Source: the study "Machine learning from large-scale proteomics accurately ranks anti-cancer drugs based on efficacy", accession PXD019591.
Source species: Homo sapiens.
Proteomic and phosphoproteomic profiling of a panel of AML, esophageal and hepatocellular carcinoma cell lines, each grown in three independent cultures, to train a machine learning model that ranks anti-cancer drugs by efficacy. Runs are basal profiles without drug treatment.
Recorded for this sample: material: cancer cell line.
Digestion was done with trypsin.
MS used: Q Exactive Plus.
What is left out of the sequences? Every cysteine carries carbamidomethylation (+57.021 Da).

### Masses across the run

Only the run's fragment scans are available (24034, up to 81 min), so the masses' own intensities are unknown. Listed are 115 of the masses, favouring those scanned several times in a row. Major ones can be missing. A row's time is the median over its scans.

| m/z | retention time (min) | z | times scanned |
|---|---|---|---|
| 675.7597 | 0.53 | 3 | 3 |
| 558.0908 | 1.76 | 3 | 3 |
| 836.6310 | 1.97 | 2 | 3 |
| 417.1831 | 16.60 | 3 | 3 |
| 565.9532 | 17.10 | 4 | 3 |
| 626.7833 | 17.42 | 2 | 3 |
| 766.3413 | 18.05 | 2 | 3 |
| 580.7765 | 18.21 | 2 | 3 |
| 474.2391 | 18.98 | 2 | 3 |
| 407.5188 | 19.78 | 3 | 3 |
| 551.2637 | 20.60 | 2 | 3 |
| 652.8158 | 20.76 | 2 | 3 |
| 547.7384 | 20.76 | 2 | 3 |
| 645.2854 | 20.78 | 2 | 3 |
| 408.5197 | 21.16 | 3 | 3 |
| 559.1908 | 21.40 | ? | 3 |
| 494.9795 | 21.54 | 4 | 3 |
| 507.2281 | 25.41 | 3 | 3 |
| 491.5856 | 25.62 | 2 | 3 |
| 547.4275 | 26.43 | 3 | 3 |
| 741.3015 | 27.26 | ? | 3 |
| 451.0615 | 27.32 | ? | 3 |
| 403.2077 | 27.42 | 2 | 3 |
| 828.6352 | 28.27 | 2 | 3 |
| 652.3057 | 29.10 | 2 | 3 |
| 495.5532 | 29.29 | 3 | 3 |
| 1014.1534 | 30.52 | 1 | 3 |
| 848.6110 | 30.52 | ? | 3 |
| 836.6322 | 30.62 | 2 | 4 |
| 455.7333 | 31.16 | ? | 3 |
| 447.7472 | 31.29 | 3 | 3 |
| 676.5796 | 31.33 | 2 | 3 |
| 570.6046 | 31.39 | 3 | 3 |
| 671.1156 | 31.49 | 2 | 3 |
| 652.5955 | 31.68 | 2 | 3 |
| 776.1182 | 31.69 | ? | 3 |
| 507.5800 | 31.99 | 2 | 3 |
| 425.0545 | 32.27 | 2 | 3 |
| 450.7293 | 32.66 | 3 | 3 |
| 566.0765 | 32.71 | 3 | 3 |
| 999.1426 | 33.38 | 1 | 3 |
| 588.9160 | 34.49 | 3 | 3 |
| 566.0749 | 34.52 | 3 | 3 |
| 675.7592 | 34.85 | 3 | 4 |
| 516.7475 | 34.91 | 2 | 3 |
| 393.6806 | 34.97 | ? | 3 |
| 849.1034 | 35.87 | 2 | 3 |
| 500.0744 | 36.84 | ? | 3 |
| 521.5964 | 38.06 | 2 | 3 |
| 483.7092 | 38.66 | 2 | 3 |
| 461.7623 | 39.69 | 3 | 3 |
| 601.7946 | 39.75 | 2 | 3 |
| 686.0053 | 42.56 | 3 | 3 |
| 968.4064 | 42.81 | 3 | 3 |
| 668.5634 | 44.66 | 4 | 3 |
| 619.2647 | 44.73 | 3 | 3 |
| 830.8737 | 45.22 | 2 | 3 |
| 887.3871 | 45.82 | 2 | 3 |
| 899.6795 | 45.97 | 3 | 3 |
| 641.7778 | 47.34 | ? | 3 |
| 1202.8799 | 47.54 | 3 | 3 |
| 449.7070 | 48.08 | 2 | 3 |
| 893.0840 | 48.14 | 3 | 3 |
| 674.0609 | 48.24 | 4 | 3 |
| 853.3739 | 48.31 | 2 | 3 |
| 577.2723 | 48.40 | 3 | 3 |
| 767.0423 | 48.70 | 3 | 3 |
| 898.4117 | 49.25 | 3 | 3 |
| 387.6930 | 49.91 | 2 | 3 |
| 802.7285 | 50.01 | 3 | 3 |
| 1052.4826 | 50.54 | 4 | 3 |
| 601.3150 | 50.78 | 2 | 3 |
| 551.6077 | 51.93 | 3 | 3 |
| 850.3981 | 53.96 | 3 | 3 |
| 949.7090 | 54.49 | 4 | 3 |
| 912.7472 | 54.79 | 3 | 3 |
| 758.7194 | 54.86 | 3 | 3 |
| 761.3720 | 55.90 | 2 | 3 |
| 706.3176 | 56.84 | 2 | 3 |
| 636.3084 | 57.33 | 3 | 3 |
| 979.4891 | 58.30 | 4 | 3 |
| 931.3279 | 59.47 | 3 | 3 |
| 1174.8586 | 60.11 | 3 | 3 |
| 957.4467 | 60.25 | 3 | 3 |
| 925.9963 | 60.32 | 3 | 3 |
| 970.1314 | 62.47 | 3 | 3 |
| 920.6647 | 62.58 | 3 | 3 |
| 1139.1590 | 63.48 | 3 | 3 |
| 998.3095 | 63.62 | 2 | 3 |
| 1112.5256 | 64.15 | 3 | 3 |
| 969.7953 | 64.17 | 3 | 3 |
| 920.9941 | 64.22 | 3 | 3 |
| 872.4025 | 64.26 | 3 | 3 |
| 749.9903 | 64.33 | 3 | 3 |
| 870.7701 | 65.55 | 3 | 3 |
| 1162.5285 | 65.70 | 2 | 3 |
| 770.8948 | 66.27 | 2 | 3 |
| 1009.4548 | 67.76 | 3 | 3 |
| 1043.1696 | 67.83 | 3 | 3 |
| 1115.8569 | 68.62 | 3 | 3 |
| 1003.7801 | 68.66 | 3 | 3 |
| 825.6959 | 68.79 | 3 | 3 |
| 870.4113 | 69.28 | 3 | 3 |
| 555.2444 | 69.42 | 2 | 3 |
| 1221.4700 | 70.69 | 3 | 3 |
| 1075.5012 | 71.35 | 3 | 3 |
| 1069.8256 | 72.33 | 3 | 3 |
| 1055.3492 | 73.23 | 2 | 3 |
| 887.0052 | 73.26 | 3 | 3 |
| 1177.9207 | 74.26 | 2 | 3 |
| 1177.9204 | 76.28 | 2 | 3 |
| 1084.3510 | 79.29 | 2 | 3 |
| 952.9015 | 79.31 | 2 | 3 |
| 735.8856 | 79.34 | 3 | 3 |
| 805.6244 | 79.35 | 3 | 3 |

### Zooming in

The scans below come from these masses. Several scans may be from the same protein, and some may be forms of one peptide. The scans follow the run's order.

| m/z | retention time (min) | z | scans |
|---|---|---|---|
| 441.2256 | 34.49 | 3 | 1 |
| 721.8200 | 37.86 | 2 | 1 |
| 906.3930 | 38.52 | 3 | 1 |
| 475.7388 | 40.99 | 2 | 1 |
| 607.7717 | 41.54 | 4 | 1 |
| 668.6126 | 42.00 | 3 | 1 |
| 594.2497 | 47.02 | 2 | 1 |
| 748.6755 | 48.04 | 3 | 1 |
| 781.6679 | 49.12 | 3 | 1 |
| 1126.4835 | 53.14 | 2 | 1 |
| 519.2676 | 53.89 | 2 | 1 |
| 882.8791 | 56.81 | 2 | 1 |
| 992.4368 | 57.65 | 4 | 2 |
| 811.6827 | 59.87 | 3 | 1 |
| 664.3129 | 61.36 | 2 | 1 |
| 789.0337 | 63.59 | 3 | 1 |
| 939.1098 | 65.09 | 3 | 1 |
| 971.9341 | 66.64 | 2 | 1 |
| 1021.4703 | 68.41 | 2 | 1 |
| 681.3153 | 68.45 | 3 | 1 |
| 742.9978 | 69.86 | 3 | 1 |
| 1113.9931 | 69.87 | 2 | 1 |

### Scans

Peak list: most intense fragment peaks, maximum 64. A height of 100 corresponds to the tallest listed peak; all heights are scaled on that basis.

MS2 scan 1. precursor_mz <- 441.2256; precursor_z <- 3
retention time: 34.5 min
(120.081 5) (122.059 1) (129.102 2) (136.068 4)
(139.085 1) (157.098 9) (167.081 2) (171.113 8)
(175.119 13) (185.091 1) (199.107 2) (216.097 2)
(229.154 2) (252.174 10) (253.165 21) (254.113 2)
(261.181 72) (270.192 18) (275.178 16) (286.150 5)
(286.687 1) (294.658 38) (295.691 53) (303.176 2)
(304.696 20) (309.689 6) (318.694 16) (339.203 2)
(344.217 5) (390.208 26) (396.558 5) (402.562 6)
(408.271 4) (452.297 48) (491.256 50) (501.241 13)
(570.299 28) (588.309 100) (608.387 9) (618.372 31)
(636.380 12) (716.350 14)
Ions assigned: 175.119: y1, 303.176: y2, 390.208: y3, 491.256: y4, 588.309: y5, 294.658: y5^2, 270.192: b2, 286.150: y2-NH3, 570.299: y5-H2O, 253.165: b2-NH3, 452.297: b4-H3PO4, 275.178: b5-H3PO4^2, 636.380: b6-H3PO4, 716.350: b6-H2O, 318.694: b6-H3PO4^2, 501.241: b9-H2O^2, 157.098: int PS-CO, 167.081: int PS-H2O, 171.113: int PT-CO, 185.091: int PS, 199.107: int PT, 216.097: int SQ
Possible sequences:
- LRLS(+79.97)PSPTSQR, probability 99%

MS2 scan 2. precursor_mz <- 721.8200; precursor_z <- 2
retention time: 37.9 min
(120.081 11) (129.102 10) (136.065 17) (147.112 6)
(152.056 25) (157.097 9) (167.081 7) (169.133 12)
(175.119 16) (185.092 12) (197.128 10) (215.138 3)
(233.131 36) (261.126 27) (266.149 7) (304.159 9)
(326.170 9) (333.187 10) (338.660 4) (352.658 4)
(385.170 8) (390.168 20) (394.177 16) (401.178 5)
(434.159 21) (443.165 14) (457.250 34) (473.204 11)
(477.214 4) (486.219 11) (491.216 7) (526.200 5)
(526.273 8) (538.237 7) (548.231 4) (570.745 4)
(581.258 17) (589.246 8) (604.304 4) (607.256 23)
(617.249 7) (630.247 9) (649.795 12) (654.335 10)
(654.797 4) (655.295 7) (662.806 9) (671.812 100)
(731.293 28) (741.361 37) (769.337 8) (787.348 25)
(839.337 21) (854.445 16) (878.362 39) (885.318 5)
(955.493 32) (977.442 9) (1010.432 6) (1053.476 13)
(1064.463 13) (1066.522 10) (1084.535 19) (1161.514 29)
Ions assigned: 175.119: y1, 457.250: y4, 839.337: y7, 1053.476: y9, 261.126: b2, 390.168: b3, 491.216: b4, 604.304: b5, 526.273: y5-H3PO4, 654.335: y6-H3PO4, 741.361: y7-H3PO4, 854.445: y8-H3PO4, 955.493: y9-H3PO4, 1084.535: y10-H3PO4, 197.128: b2-CH4SO, 326.170: b3-CH4SO, 473.204: b4-H2O, 233.131: a2
Possible sequences:
- M(+15.99)LETLSQS(+79.97)PQGR, probability 99%

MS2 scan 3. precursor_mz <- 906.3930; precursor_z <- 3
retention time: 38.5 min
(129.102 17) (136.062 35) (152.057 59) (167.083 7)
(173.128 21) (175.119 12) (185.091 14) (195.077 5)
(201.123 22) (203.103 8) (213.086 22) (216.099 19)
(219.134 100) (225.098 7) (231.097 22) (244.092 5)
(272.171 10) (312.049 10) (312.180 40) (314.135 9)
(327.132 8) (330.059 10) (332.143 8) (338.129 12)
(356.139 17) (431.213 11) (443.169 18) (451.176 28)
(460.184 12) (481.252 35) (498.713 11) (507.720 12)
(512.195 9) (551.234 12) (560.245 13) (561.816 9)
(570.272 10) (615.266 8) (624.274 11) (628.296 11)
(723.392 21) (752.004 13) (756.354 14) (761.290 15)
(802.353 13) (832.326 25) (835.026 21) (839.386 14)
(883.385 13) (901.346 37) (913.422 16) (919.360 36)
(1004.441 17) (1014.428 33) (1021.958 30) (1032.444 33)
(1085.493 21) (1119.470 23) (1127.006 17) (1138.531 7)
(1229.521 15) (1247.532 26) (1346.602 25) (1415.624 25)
Ions assigned: 219.134: y2, 356.139: b3, 443.169: b4, 761.290: b8, 832.326: b9, 919.360: b10, 460.184: b10^2, 1032.444: b11, 1119.470: b12, 560.245: b12^2, 1247.532: b13, 624.274: b13^2, 1346.602: b14, 201.123: y2-H2O, 431.213: y4-H2O, 1085.493: y21-H2O^2, 338.129: b3-H2O, 213.086: b4-H2O^2, 512.195: b5-H2O, 901.346: b10-H2O, 451.176: b10-H2O^2, 1014.428: b11-H2O, 507.720: b11-H2O^2, 551.234: b12-H2O^2, 1229.521: b13-H2O, 615.266: b13-H2O^2, 1415.624: b15-H3PO4, 1021.958: b21-H3PO4^2, 203.103: int ET-CO, 216.099: int SQ, 225.098: int SH, 231.097: int ET, 244.092: int DQ, 314.135: int TET-H2O, 332.143: int TET, 628.296: int PGKETD
Possible sequences:
- MSHSSSGSASLSQVS(+79.97)PGKETDQTETV, probability 55%
- MSHSSSGSASLSQVSPGKET(+79.97)DQTETV, probability 30%
- other, probability 15%
Localization is not certain.

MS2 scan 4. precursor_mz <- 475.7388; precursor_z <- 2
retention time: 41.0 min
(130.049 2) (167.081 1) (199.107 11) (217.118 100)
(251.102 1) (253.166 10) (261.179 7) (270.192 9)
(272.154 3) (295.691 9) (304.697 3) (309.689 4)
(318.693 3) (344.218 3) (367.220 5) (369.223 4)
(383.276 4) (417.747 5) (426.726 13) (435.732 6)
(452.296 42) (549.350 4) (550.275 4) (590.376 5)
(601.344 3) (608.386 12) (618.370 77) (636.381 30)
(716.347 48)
Ions assigned: 217.118: y2, 270.192: b2, 383.276: b3, 550.275: b4, 199.107: y2-H2O, 253.166: b2-NH3, 452.296: b4-H3PO4, 549.350: b5-H3PO4, 636.381: b6-H3PO4, 716.347: b6-H2O, 318.693: b6-H3PO4^2, 367.220: b7-H3PO4^2
Possible sequences:
- LRLS(+79.97)PSPT, probability 99%

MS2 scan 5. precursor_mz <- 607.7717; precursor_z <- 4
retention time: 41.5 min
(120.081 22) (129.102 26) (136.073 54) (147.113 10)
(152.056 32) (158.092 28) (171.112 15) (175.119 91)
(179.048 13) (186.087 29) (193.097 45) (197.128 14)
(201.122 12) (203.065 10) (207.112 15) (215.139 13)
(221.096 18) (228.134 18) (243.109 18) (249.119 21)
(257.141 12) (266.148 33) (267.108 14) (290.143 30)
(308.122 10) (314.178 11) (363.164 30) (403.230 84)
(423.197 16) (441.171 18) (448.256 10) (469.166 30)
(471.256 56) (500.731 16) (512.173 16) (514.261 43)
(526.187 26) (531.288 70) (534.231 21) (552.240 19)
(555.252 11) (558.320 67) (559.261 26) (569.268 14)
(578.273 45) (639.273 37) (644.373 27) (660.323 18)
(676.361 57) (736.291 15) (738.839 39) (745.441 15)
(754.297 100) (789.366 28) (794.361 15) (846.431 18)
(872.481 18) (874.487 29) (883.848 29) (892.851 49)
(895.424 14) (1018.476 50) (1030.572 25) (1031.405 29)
Ions assigned: 175.119: y1, 290.143: y2, 403.230: y3, 531.288: y4, 266.148: y4^2, 644.373: y5, 846.431: y7, 1018.476: y9, 578.273: y10^2, 738.839: y13^2, 789.366: y14^2, 203.065: b2, 469.166: b4, 526.187: b5, 639.273: b6, 754.297: b7, 892.851: b17^2, 158.092: y1-NH3, 514.261: y4-NH3, 257.141: y4-H2O^2, 314.178: y5-NH3^2, 569.268: y10-H2O^2, 736.291: b7-H2O, 883.848: b17-H2O^2, 441.171: a4, 171.112: int GI, 267.108: int EH, 423.197: int HGID
Possible sequences:
- SDEHGIDPTGTYHGDSDLQLDR, probability 99%

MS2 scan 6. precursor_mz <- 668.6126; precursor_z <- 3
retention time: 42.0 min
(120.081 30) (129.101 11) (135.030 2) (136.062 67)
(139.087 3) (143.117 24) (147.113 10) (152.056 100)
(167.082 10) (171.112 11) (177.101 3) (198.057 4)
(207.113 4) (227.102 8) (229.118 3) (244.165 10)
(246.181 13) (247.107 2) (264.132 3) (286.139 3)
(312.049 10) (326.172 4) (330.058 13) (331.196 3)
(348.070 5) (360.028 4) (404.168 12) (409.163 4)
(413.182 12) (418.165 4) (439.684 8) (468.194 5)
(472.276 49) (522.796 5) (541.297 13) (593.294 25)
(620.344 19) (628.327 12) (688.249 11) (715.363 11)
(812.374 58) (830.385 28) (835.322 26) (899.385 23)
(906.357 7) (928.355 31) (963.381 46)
Ions assigned: 147.113: y1, 246.181: y2, 472.276: y4, 688.249: b7, 835.322: b8, 418.165: b8^2, 906.357: b9, 963.381: b10, 129.101: y1-H2O, 541.297: y5-H3PO4, 628.327: y6-H3PO4, 715.363: y7-H3PO4, 830.385: y8-H3PO4, 409.163: b8-H2O^2, 899.385: b10-CH4SO, 286.139: int GID, 326.172: int PEV, 120.081: immonium F
Possible sequences:
- M(+15.99)MHGGTGFAGIDSSS(+79.97)PEVK, probability 90%
- M(+15.99)MHGGTGFAGIDSS(+79.97)SPEVK, probability 5%
Localization is not certain.

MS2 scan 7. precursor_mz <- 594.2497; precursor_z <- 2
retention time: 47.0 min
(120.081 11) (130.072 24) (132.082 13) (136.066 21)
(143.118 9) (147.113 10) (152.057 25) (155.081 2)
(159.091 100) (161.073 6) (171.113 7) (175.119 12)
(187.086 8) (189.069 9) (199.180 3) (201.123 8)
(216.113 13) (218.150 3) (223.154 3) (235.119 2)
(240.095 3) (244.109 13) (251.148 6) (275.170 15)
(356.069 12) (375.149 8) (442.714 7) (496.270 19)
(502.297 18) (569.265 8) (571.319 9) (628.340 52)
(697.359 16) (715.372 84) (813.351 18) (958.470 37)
Ions assigned: 147.113: y1, 218.150: y2, 275.170: y3, 502.297: y6, 813.351: y9, 189.069: b2, 375.149: b3, 201.123: y2-NH3, 571.319: y7-H3PO4, 628.340: y8-H3PO4, 715.372: y9-H3PO4, 958.470: y11-H3PO4, 161.073: a2, 143.118: int GL-CO, 171.113: int GL, 216.113: int GW-CO, 244.109: int GW, 159.091: immonium W
Possible sequences:
- MGWSGS(+79.97)GGLGAK, probability 98%

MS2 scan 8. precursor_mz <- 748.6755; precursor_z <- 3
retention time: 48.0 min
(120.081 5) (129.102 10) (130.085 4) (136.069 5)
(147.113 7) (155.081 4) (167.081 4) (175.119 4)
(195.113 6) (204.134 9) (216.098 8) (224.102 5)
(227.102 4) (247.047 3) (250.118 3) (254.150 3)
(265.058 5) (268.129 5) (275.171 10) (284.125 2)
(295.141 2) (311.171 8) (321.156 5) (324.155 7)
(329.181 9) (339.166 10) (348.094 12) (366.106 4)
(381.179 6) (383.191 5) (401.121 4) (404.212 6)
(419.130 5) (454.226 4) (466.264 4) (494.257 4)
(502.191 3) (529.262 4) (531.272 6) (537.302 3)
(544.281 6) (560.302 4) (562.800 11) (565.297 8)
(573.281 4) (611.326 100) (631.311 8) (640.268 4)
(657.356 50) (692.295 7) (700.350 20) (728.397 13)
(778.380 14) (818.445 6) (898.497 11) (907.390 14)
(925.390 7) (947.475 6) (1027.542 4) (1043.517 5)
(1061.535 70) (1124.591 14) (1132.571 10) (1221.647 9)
Ions assigned: 147.113: y1, 204.134: y2, 275.171: y3, 404.212: y4, 560.302: y6, 657.356: y7, 329.181: y7^2, 728.397: y8, 898.497: y10, 1027.542: y11, 1124.591: y12, 562.800: y12^2, 1221.647: y13, 611.326: y13^2, 216.098: b2, 502.191: b6, 129.102: y1-H2O, 130.085: y1-NH3, 640.268: b8-H2O, 155.081: int PG, 195.113: int PP, 227.102: int PE, 247.047: int S(+79.97)P-H2O, 254.150: int PGV, 265.058: int S(+79.97)P, 284.125: int PEG, 324.155: int PPE, 348.094: int S(+79.97)PT-H2O, 366.106: int S(+79.97)PT, 381.179: int PPEG, 383.191: int PGVE, 454.226: int PGVEA, 494.257: int PPEGL, 565.297: int PPEGLA
Possible sequences:
- SQGGGDGVS(+79.97)PTPPEGLAPGVEAGK, probability 90%
- SQGGGDGVSPT(+79.97)PPEGLAPGVEAGK, probability 5%
Localization is not certain.

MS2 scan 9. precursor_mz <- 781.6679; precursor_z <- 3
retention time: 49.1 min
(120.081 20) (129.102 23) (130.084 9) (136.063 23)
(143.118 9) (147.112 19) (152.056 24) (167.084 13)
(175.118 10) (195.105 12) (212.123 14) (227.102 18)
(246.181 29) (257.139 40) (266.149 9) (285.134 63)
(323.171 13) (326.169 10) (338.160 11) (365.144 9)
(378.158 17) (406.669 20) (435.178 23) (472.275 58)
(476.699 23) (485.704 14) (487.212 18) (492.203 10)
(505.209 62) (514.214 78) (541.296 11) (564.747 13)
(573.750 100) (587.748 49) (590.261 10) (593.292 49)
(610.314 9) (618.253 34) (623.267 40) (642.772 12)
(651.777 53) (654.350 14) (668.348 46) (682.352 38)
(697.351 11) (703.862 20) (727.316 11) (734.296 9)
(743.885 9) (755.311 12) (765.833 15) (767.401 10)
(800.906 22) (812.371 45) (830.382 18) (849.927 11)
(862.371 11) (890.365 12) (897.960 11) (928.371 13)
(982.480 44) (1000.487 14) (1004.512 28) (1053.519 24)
Compared with scan 6, this peptide measures about 339.17 Da heavier. Shared peaks include scan 6's y1, y2 and y4. Moved by the same mass, divided by the ion's charge: that scan's b8^2 to 587.748 (b11^2 here).
Ions assigned: 147.112: y1, 246.181: y2, 472.275: y4, 928.371: y8, 285.134: b2, 487.212: b4, 618.253: b5, 755.311: b6, 378.158: b6^2, 406.669: b7^2, 435.178: b8^2, 485.704: b9^2, 514.214: b10^2, 587.748: b11^2, 623.267: b12^2, 651.777: b13^2, 765.833: b15^2, 129.102: y1-H2O, 130.084: y1-NH3, 541.296: y5-H3PO4, 830.382: y8-H3PO4, 1000.487: y10-H3PO4, 338.160: b3-H2O, 476.699: b9-H2O^2, 505.209: b10-H2O^2, 642.772: b13-H2O^2, 257.139: a2, 727.316: a6, 227.102: int PE, 326.169: int PEV, 120.081: immonium F
Possible sequences:
- HFAMMHGGTGFAGIDSSS(+79.97)PEVK, probability 90%
- HFAMMHGGTGFAGIDSS(+79.97)SPEVK, probability 5%
Localization is not certain.

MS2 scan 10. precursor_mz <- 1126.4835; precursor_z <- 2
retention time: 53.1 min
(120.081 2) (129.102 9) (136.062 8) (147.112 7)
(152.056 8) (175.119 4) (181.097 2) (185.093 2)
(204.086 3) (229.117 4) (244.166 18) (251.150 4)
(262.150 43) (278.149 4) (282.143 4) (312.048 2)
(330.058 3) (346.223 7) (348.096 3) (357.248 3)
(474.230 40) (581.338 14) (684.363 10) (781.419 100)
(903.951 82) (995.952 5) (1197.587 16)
Ions assigned: 175.119: y1, 262.150: y2, 474.230: y4, 684.363: y6, 781.419: y7, 1197.587: y12, 903.951: y19^2, 348.096: b3-H3PO4, 185.093: int PS, 282.143: int PPS
Possible sequences:
- S(+79.97)PT(+79.97)PPSSAGLGSNSAPPIPDSR, probability 75%
- SPT(+79.97)PPSS(+79.97)AGLGSNSAPPIPDSR, probability 5%
- other, probability 20%
Localization is not certain.

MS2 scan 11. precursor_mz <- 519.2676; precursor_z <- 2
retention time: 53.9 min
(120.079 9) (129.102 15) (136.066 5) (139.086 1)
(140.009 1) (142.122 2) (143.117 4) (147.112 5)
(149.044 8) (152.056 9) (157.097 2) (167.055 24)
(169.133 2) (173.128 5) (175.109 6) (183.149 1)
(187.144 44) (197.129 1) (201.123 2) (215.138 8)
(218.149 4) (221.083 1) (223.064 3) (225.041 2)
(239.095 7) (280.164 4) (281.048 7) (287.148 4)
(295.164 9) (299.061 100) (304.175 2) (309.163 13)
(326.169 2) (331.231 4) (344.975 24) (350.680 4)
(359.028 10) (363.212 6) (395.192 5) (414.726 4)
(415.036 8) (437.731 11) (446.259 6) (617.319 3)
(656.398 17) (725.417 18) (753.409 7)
Ions assigned: 147.112: y1, 218.149: y2, 331.231: y3, 446.259: y4, 656.398: y6, 215.138: b2, 129.102: y1-H2O, 201.123: y2-NH3, 725.417: y7-H3PO4, 363.212: y7-H3PO4^2, 197.129: b2-H2O, 187.144: a2, 326.169: int PLD
Possible sequences:
- TIS(+79.97)PLDLAK, probability 99%

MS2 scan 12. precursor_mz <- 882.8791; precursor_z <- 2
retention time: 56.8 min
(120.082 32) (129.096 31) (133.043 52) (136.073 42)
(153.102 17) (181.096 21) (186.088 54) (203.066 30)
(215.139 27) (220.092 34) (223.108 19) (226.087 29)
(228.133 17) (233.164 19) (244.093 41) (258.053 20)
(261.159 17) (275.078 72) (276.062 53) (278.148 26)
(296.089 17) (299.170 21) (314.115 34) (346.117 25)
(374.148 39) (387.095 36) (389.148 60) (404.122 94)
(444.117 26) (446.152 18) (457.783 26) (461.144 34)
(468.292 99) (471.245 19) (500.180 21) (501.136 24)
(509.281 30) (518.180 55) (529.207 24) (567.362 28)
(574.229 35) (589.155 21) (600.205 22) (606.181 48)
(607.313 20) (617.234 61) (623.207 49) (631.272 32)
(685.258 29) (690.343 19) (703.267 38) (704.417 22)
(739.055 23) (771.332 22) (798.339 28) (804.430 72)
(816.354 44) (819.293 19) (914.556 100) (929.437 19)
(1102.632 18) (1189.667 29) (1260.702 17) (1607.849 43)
Ions assigned: 220.092: y2, 623.207: y5, 186.088: b2, 346.117: b3, 461.144: b4, 574.229: b5, 703.267: b6, 816.354: b7, 929.437: b8, 203.066: y2-NH3, 446.152: y4-NH3, 606.181: y5-NH3, 819.293: y7-NH3, 444.117: b4-NH3, 685.258: b6-H2O, 798.339: b7-H2O, 374.148: int NVC, 389.148: int CDL, 404.122: int QCD, 471.245: int DLEL, 133.043: immonium C(cam)
Possible sequences:
- GQCDLELINVCNENS, probability 99%

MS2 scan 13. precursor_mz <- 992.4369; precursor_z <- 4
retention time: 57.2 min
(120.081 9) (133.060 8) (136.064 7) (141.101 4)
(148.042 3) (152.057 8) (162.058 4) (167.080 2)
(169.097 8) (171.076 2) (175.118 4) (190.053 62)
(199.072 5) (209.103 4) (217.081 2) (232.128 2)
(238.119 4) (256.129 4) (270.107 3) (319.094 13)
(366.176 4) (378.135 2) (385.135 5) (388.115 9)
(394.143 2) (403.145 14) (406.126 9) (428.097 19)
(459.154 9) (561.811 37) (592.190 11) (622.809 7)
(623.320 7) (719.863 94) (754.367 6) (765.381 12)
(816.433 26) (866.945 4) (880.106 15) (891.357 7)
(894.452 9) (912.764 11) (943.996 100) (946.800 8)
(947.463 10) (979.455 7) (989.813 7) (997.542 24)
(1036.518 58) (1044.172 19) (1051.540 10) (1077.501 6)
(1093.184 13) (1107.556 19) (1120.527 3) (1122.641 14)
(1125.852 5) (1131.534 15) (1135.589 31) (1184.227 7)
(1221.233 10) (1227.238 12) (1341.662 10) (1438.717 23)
Ions assigned: 175.118: y1, 1036.518: y10, 1107.556: y11, 622.809: y12^2, 1341.662: y13, 1438.717: y14, 719.863: y14^2, 912.764: y25^3, 979.455: y27^3, 1125.852: y30^3, 190.053: b1, 319.094: b2, 406.126: b3, 592.190: b5, 754.367: y15-H3PO4^2, 388.115: b3-H2O, 459.154: b4-H2O, 162.058: a1, 378.135: a3, 141.101: int AP-CO, 169.097: int AP, 199.072: int ES-H2O, 209.103: int HA, 217.081: int ES, 238.119: int APS-H2O, 256.129: int APS, 403.145: int ESAD, 120.081: immonium F
Possible sequences:
- (+42.01)-M(+15.99)ESADFYEAEPRPPMSSHLQS(+79.97)PPHAPSSAAFGFPR, probability 75%
- (+42.01)-M(+15.99)ESADFY(+79.97)EAEPRPPMSSHLQSPPHAPSSAAFGFPR, probability 5%
- other, probability 20%
Localization is not certain.

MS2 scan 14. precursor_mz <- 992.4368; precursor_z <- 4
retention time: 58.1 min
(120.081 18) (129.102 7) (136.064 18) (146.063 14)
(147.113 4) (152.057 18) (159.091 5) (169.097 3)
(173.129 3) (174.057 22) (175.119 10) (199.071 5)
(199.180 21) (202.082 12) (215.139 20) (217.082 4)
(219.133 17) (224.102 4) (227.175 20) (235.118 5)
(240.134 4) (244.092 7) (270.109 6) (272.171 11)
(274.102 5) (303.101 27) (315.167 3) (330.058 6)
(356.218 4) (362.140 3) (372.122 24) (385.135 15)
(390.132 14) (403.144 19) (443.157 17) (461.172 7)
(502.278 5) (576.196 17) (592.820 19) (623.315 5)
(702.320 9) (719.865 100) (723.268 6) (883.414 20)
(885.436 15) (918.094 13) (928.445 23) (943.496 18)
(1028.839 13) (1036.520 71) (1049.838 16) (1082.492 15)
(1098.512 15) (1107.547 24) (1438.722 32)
Ions assigned: 175.119: y1, 272.171: y2, 1036.520: y10, 1107.547: y11, 1438.722: y14, 719.865: y14^2, 918.094: y25^3, 174.057: b1, 303.101: b2, 390.132: b3, 461.172: b4, 576.196: b5, 723.268: b6, 372.122: b3-H2O, 443.157: b4-H2O, 146.063: a1, 362.140: a3, 169.097: int AP, 199.071: int ES-H2O, 217.082: int ES, 235.118: int PH, 274.102: int SAD, 403.144: int ESAD, 120.081: immonium F
Possible sequences:
- (+42.01)-MESADFYEAEPRPPM(+15.99)SSHLQS(+79.97)PPHAPSSAAFGFPR, probability 65%
- (+42.01)-MESADFYEAEPRPPM(+15.99)SS(+79.97)HLQSPPHAPSSAAFGFPR, probability 10%
- (+42.01)-MESADFYEAEPRPPM(+15.99)S(+79.97)SHLQSPPHAPSSAAFGFPR, probability 10%
- (+42.01)-MESADFY(+79.97)EAEPRPPM(+15.99)SSHLQSPPHAPSSAAFGFPR, probability 5%
Localization is not certain.

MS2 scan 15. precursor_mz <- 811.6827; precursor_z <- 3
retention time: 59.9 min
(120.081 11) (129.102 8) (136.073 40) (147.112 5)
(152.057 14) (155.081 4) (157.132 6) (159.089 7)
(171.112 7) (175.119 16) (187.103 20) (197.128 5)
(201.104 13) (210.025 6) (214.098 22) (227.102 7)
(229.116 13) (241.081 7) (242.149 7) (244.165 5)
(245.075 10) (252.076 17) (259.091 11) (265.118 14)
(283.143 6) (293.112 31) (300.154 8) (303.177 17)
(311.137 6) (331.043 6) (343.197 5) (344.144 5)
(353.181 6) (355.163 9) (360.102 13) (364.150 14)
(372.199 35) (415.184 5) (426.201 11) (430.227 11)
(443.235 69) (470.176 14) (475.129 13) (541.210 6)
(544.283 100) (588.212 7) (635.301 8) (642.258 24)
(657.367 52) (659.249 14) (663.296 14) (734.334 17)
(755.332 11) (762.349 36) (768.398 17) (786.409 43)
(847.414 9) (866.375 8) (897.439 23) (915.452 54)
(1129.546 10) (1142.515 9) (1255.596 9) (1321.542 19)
Ions assigned: 175.119: y1, 303.177: y2, 470.176: y3, 541.210: y4, 642.258: y5, 293.112: b2, 364.150: b3, 663.296: b6, 734.334: b7, 847.414: b8, 1321.542: b12, 372.199: y3-H3PO4, 443.235: y4-H3PO4, 544.283: y5-H3PO4, 657.367: y6-H3PO4, 786.409: y7-H3PO4, 866.375: y7-H2O, 915.452: y8-H3PO4, 1129.546: y10-H3PO4, 265.118: a2, 635.301: a6, 171.112: int GL, 229.116: int LD, 241.081: int EE-H2O, 242.149: int GLA, 245.075: int DE, 259.091: int EE, 300.154: int EGL, 344.144: int LDD, 360.102: int DDE, 415.184: int ALDD, 475.129: int DDED, 136.073: immonium Y
Possible sequences:
- YEAEGLALDDEDVEELTAS(+79.97)QR, probability 99%

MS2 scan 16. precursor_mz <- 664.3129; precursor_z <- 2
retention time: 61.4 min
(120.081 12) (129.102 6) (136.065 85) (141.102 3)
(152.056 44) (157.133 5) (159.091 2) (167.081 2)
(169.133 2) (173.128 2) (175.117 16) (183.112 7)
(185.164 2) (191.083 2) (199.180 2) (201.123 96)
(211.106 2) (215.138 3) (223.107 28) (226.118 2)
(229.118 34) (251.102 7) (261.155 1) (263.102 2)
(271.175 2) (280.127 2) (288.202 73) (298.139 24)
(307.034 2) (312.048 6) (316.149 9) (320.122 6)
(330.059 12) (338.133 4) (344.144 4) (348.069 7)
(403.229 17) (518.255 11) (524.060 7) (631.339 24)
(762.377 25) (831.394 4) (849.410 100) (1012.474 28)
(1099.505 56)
Ions assigned: 175.117: y1, 288.202: y2, 403.229: y3, 518.255: y4, 631.339: y5, 762.377: y6, 849.410: y7, 1012.474: y8, 1099.505: y9, 229.118: b2, 316.149: b3, 271.175: y2-NH3, 831.394: y7-H2O, 211.106: b2-H2O, 298.139: b3-H2O, 201.123: a2, 223.107: int SY-CO, 251.102: int SY, 320.122: int SYS-H2O, 338.133: int SYS, 344.144: int LDD
Possible sequences:
- DLSYSMLDDLR, probability 99%

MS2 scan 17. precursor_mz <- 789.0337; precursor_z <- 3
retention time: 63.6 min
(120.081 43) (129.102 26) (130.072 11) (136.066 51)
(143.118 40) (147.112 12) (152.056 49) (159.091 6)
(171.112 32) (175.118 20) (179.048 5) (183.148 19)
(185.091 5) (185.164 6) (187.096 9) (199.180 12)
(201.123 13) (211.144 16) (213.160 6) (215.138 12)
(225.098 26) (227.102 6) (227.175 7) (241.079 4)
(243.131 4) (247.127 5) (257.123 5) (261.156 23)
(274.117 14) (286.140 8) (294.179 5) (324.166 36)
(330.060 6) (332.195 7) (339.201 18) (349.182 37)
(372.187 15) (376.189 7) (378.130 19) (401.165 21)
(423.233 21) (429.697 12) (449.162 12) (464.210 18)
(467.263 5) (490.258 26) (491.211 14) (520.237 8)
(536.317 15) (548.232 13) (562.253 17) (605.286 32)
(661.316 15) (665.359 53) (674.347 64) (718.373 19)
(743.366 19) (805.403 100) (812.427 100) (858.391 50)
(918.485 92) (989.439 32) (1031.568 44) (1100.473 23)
Ions assigned: 175.118: y1, 349.182: y3, 464.210: y4, 674.347: y6, 225.098: b2, 324.166: b3, 423.233: b4, 536.317: b5, 665.359: b6, 812.427: b7, 743.366: y7-H3PO4, 372.187: y7-H3PO4^2, 858.391: y8-H3PO4, 429.697: y8-H3PO4^2, 989.439: y9-H3PO4, 339.201: int PLQ, 467.263: int PLQQ, 120.081: immonium F
Possible sequences:
- SHVVLEFPLQQMDS(+79.97)PLDSSR, probability 99%

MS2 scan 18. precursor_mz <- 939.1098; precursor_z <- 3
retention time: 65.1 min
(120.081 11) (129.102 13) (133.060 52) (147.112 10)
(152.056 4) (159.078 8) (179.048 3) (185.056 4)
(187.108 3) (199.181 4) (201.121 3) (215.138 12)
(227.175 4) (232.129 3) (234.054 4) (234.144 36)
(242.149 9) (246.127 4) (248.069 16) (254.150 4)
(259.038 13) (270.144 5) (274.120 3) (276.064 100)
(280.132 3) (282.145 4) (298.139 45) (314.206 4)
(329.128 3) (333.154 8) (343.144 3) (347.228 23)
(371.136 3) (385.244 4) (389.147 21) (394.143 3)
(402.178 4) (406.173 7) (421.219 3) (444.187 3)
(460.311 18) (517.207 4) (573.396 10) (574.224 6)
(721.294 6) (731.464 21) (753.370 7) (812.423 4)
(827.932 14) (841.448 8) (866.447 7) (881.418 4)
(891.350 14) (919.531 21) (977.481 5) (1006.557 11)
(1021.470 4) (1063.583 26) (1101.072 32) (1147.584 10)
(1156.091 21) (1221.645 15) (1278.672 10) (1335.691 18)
Ions assigned: 147.112: y1, 234.144: y2, 347.228: y3, 460.311: y4, 573.396: y5, 731.464: y7, 919.531: y9, 1006.557: y10, 1063.583: y11, 1221.645: y13, 1278.672: y14, 1335.691: y15, 276.064: b2, 389.147: b3, 517.207: b4, 574.224: b5, 721.294: b6, 129.102: y1-H2O, 827.932: y18-H3PO4^2, 1101.072: y23-H3PO4^2, 371.136: b3-H2O, 248.069: a2, 199.181: int LL-CO, 215.138: int LT, 227.175: int LL, 242.149: int LQ, 246.127: int CL-CO, 274.120: int CL, 314.206: int LIS, 333.154: int QGF, 385.244: int GTLL, 402.178: int CLQ, 120.081: immonium F
Possible sequences:
- DCLQGFQLTHS(+79.97)LGGGTGSGMGTLLISK, probability 95%

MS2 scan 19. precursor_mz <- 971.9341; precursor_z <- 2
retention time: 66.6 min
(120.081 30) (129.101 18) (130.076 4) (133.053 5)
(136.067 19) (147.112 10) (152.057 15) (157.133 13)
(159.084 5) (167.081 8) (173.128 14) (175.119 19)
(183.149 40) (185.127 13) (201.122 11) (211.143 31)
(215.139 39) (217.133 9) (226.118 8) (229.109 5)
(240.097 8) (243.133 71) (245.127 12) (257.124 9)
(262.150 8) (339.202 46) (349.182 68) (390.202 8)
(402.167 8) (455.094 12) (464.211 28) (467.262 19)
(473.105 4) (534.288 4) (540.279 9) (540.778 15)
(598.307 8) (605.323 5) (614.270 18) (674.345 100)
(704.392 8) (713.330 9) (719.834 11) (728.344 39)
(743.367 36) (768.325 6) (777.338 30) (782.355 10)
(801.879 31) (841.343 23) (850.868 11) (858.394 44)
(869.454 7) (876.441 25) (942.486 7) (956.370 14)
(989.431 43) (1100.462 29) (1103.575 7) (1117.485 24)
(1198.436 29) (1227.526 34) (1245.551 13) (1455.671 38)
Against scan 17, the neutral mass is about 422.23 Da lighter. Recurring here: that scan's y1, y3, y4 and y6. Shifted by that mass: that scan's b6 to 243.133 (b2 here), b7 to 390.202 (b3 here).
Ions assigned: 175.119: y1, 262.150: y2, 349.182: y3, 464.211: y4, 674.345: y6, 841.343: y7, 956.370: y8, 777.338: y13^2, 850.868: y14^2, 243.133: b2, 390.202: b3, 245.127: y2-NH3, 743.367: y7-H3PO4, 858.394: y8-H3PO4, 989.431: y9-H3PO4, 1117.485: y10-H3PO4, 1198.436: y10-NH3, 1245.551: y11-H3PO4, 728.344: y13-H3PO4^2, 768.325: y13-H2O^2, 801.879: y14-H3PO4^2, 215.139: a2, 183.149: int PL-CO, 211.143: int PL, 257.124: int QQ, 339.202: int PLQ, 467.262: int PLQQ, 713.330: int PLQQMD, 120.081: immonium F
Possible sequences:
- LEFPLQQMDS(+79.97)PLDSSR, probability 99%

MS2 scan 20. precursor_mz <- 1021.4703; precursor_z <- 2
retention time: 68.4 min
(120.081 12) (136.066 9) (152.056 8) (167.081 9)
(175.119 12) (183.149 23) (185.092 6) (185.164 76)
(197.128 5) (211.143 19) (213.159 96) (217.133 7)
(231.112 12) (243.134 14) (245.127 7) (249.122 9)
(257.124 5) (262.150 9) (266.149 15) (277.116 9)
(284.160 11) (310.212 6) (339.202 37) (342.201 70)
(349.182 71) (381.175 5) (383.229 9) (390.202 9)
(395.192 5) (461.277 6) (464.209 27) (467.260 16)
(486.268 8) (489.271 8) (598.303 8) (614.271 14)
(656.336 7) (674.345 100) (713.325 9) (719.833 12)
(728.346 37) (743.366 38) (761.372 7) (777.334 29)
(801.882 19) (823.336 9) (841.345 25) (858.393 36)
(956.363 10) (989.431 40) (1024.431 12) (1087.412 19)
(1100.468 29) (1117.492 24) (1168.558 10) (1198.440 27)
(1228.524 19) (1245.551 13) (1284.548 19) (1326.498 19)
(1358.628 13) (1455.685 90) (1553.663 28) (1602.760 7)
Relative to scan 19, the neutral mass is about 99.07 Da heavier. Recurring here: that scan's y1, y2, y3, y4, y6, y7, y8 and y13^2. Moved by the same mass: scan 19's b2 to 342.201 (b3 here), b3 to 489.271 (b4 here).
Ions assigned: 175.119: y1, 262.150: y2, 349.182: y3, 464.209: y4, 674.345: y6, 841.345: y7, 956.363: y8, 1087.412: y9, 1553.663: y13, 777.334: y13^2, 213.159: b2, 342.201: b3, 489.271: b4, 245.127: y2-NH3, 656.336: y6-H2O, 743.366: y7-H3PO4, 823.336: y7-H2O, 858.393: y8-H3PO4, 989.431: y9-H3PO4, 1117.492: y10-H3PO4, 1198.440: y10-NH3, 1245.551: y11-H3PO4, 1326.498: y11-NH3, 1358.628: y12-H3PO4, 1455.685: y13-H3PO4, 728.346: y13-H3PO4^2, 1602.760: y14-H3PO4, 801.882: y14-H3PO4^2, 185.164: a2, 461.277: a4, 183.149: int PL-CO, 211.143: int PL, 243.134: int LE, 249.122: int EF-CO, 257.124: int QQ, 277.116: int EF, 339.202: int PLQ, 390.202: int LEF, 467.260: int PLQQ, 486.268: int FPLQ, 598.303: int PLQQM, 713.325: int PLQQMD, 120.081: immonium F
Possible sequences:
- VLEFPLQQMDS(+79.97)PLDSSR, probability 99%

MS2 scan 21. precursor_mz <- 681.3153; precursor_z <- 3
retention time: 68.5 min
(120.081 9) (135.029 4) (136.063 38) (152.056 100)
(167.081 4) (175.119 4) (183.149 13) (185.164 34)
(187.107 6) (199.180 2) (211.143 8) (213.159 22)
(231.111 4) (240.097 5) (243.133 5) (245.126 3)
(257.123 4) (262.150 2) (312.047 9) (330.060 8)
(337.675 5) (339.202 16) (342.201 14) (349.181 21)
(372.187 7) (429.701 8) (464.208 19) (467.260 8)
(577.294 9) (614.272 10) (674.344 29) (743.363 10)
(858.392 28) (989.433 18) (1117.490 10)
Same neutral mass as scan 20, in a different charge state and at about the same time. The peaks in common include scan 20's b2, b3, y1, y2, y3, y4 and y6.
Ions assigned: 175.119: y1, 262.150: y2, 349.181: y3, 464.208: y4, 577.294: y5, 674.344: y6, 337.675: y6^2, 213.159: b2, 342.201: b3, 245.126: y2-NH3, 743.363: y7-H3PO4, 372.187: y7-H3PO4^2, 858.392: y8-H3PO4, 429.701: y8-H3PO4^2, 989.433: y9-H3PO4, 1117.490: y10-H3PO4, 185.164: a2, 183.149: int PL-CO, 211.143: int PL, 243.133: int LE, 257.123: int QQ, 339.202: int PLQ, 467.260: int PLQQ, 120.081: immonium F
Possible sequences:
- VLEFPLQQMDS(+79.97)PLDSSR, probability 99%

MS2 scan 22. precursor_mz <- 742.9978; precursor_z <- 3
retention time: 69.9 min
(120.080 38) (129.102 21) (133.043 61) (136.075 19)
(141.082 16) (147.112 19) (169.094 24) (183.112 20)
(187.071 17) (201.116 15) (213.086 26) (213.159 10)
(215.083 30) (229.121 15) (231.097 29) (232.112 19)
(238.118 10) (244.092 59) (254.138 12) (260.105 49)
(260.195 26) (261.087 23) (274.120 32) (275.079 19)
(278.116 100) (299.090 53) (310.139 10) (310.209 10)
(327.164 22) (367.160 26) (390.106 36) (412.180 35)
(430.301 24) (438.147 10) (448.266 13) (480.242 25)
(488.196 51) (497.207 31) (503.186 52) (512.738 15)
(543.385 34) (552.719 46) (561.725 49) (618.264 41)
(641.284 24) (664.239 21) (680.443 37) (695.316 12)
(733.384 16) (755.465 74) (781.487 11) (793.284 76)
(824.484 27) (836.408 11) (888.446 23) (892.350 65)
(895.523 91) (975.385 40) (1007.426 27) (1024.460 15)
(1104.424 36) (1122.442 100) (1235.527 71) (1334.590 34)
Ions assigned: 278.116: y2, 438.147: b3, 664.239: b5, 793.284: b6, 892.350: b7, 497.207: b8^2, 1122.442: b9, 561.725: b9^2, 1235.527: b10, 618.264: b10^2, 1334.590: b11, 260.105: y2-H2O, 695.316: b6-H3PO4, 975.385: b8-H2O, 488.196: b8-H2O^2, 1024.460: b9-H3PO4, 1104.424: b9-H2O, 512.738: b9-H3PO4^2, 552.719: b9-H2O^2, 390.106: int DNC, 133.043: immonium C(cam)
Possible sequences:
- NRS(+79.97)PEEVTELVLDNCLCV, probability 99%

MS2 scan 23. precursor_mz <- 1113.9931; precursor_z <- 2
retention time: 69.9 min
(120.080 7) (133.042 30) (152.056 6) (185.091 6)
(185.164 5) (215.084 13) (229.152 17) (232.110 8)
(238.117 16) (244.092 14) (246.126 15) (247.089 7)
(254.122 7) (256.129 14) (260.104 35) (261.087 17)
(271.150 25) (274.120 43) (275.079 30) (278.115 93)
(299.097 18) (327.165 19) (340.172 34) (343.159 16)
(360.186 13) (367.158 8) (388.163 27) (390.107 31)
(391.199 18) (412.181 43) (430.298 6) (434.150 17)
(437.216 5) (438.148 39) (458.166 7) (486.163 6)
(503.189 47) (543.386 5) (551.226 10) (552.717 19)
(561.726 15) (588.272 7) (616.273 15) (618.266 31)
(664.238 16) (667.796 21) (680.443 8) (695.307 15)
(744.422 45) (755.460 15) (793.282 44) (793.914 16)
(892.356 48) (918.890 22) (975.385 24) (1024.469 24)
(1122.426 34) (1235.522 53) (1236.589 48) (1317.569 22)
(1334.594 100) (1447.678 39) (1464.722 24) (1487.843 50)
The same neutral mass as scan 22, at another charge and at about the same time. Recurring here: scan 22's b5, b6, b7, b9^2, b10, b10^2, b11 and y2.
Ions assigned: 278.115: y2, 391.199: y3, 551.226: y4, 271.150: b2, 438.148: b3, 664.238: b5, 793.282: b6, 892.356: b7, 561.726: b9^2, 1235.522: b10, 618.266: b10^2, 1334.594: b11, 667.796: b11^2, 1447.678: b12, 918.890: b15^2, 260.104: y2-H2O, 254.122: b2-NH3, 340.172: b3-H3PO4, 695.307: b6-H3PO4, 975.385: b8-H2O, 1024.469: b9-H3PO4, 552.717: b9-H2O^2, 1317.569: b11-NH3, 1464.722: b13-H3PO4, 246.126: int CL-CO, 274.120: int CL, 275.079: int NC, 343.159: int LDN, 388.163: int NCL, 390.107: int DNC, 434.150: int CLC, 503.189: int LDNC, 133.042: immonium C(cam)
Possible sequences:
- NRS(+79.97)PEEVTELVLDNCLCV, probability 99%

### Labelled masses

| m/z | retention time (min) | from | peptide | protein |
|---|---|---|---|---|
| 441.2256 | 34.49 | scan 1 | LRLS(+79.97)PSPTSQR | LMNA |
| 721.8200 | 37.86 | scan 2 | M(+15.99)LETLSQS(+79.97)PQGR | PCBP1 |
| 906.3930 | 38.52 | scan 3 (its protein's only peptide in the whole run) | MSHSSSGSASLSQVS(+79.97)PGKETDQTETV (site uncertain) | SUPT20H (rests on one peptide) |
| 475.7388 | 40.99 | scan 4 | LRLS(+79.97)PSPT | LMNA |
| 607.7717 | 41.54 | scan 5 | SDEHGIDPTGTYHGDSDLQLDR | TUBB |
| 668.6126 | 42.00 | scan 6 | M(+15.99)MHGGTGFAGIDSSS(+79.97)PEVK (site uncertain) | PCBP1 |
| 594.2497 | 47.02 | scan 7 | MGWSGS(+79.97)GGLGAK | CHERP |
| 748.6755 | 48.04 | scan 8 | SQGGGDGVS(+79.97)PTPPEGLAPGVEAGK (site uncertain) | ABR |
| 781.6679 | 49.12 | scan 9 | HFAMMHGGTGFAGIDSSS(+79.97)PEVK (site uncertain) | PCBP1 |
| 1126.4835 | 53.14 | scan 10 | S(+79.97)PT(+79.97)PPSSAGLGSNSAPPIPDSR (uncertain) | CHERP, if the peptide is right |
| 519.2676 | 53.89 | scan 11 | TIS(+79.97)PLDLAK | PCBP1 |
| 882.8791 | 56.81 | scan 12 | GQCDLELINVCNENS | CLTC |
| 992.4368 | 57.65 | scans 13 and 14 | (+42.01)-M(+15.99)ESADFYEAEPRPPMSSHLQS(+79.97)PPHAPSSAAFGFPR (site uncertain) | CEBPA |
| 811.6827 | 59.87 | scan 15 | YEAEGLALDDEDVEELTAS(+79.97)QR | MCM2 |
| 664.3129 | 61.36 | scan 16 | DLSYSMLDDLR | ITGB2 |
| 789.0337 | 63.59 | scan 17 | SHVVLEFPLQQMDS(+79.97)PLDSSR | EIF2B5 |
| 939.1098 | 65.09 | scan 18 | DCLQGFQLTHS(+79.97)LGGGTGSGMGTLLISK | TUBB (or a close relative) |
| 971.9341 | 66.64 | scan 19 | LEFPLQQMDS(+79.97)PLDSSR | EIF2B5 |
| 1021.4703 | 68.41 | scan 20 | VLEFPLQQMDS(+79.97)PLDSSR | EIF2B5 |
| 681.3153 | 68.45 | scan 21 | VLEFPLQQMDS(+79.97)PLDSSR | EIF2B5 |
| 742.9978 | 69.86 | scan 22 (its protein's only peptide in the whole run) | NRS(+79.97)PEEVTELVLDNCLCV | ANP32E (rests on one peptide) |
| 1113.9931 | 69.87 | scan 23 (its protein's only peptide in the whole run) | NRS(+79.97)PEEVTELVLDNCLCV | ANP32E (rests on one peptide) |

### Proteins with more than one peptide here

- Scans 1 and 4: 2 peptides of Prelamin-A/C (LMNA, P02545). These scans cover residues 387-397 of its 664 residues.
- Scans 2, 6, 9 and 11: 4 peptides of Poly(rC)-binding protein 1 (PCBP1, Q15365). These scans cover residues 166-177, 229-237 and 247-268 of its 356 residues.
- Scans 5 and 18: 2 peptides of Tubulin beta chain (TUBB, P07437). These scans cover residues 25-46 and 128-154 of its 444 residues. 1 of the peptides could also come from a close relative.
- Scans 17, 19, 20 and 21: 3 peptides of Translation initiation factor eIF2B subunit epsilon (EIF2B5, Q13144). These scans cover residues 597-616 of its 721 residues.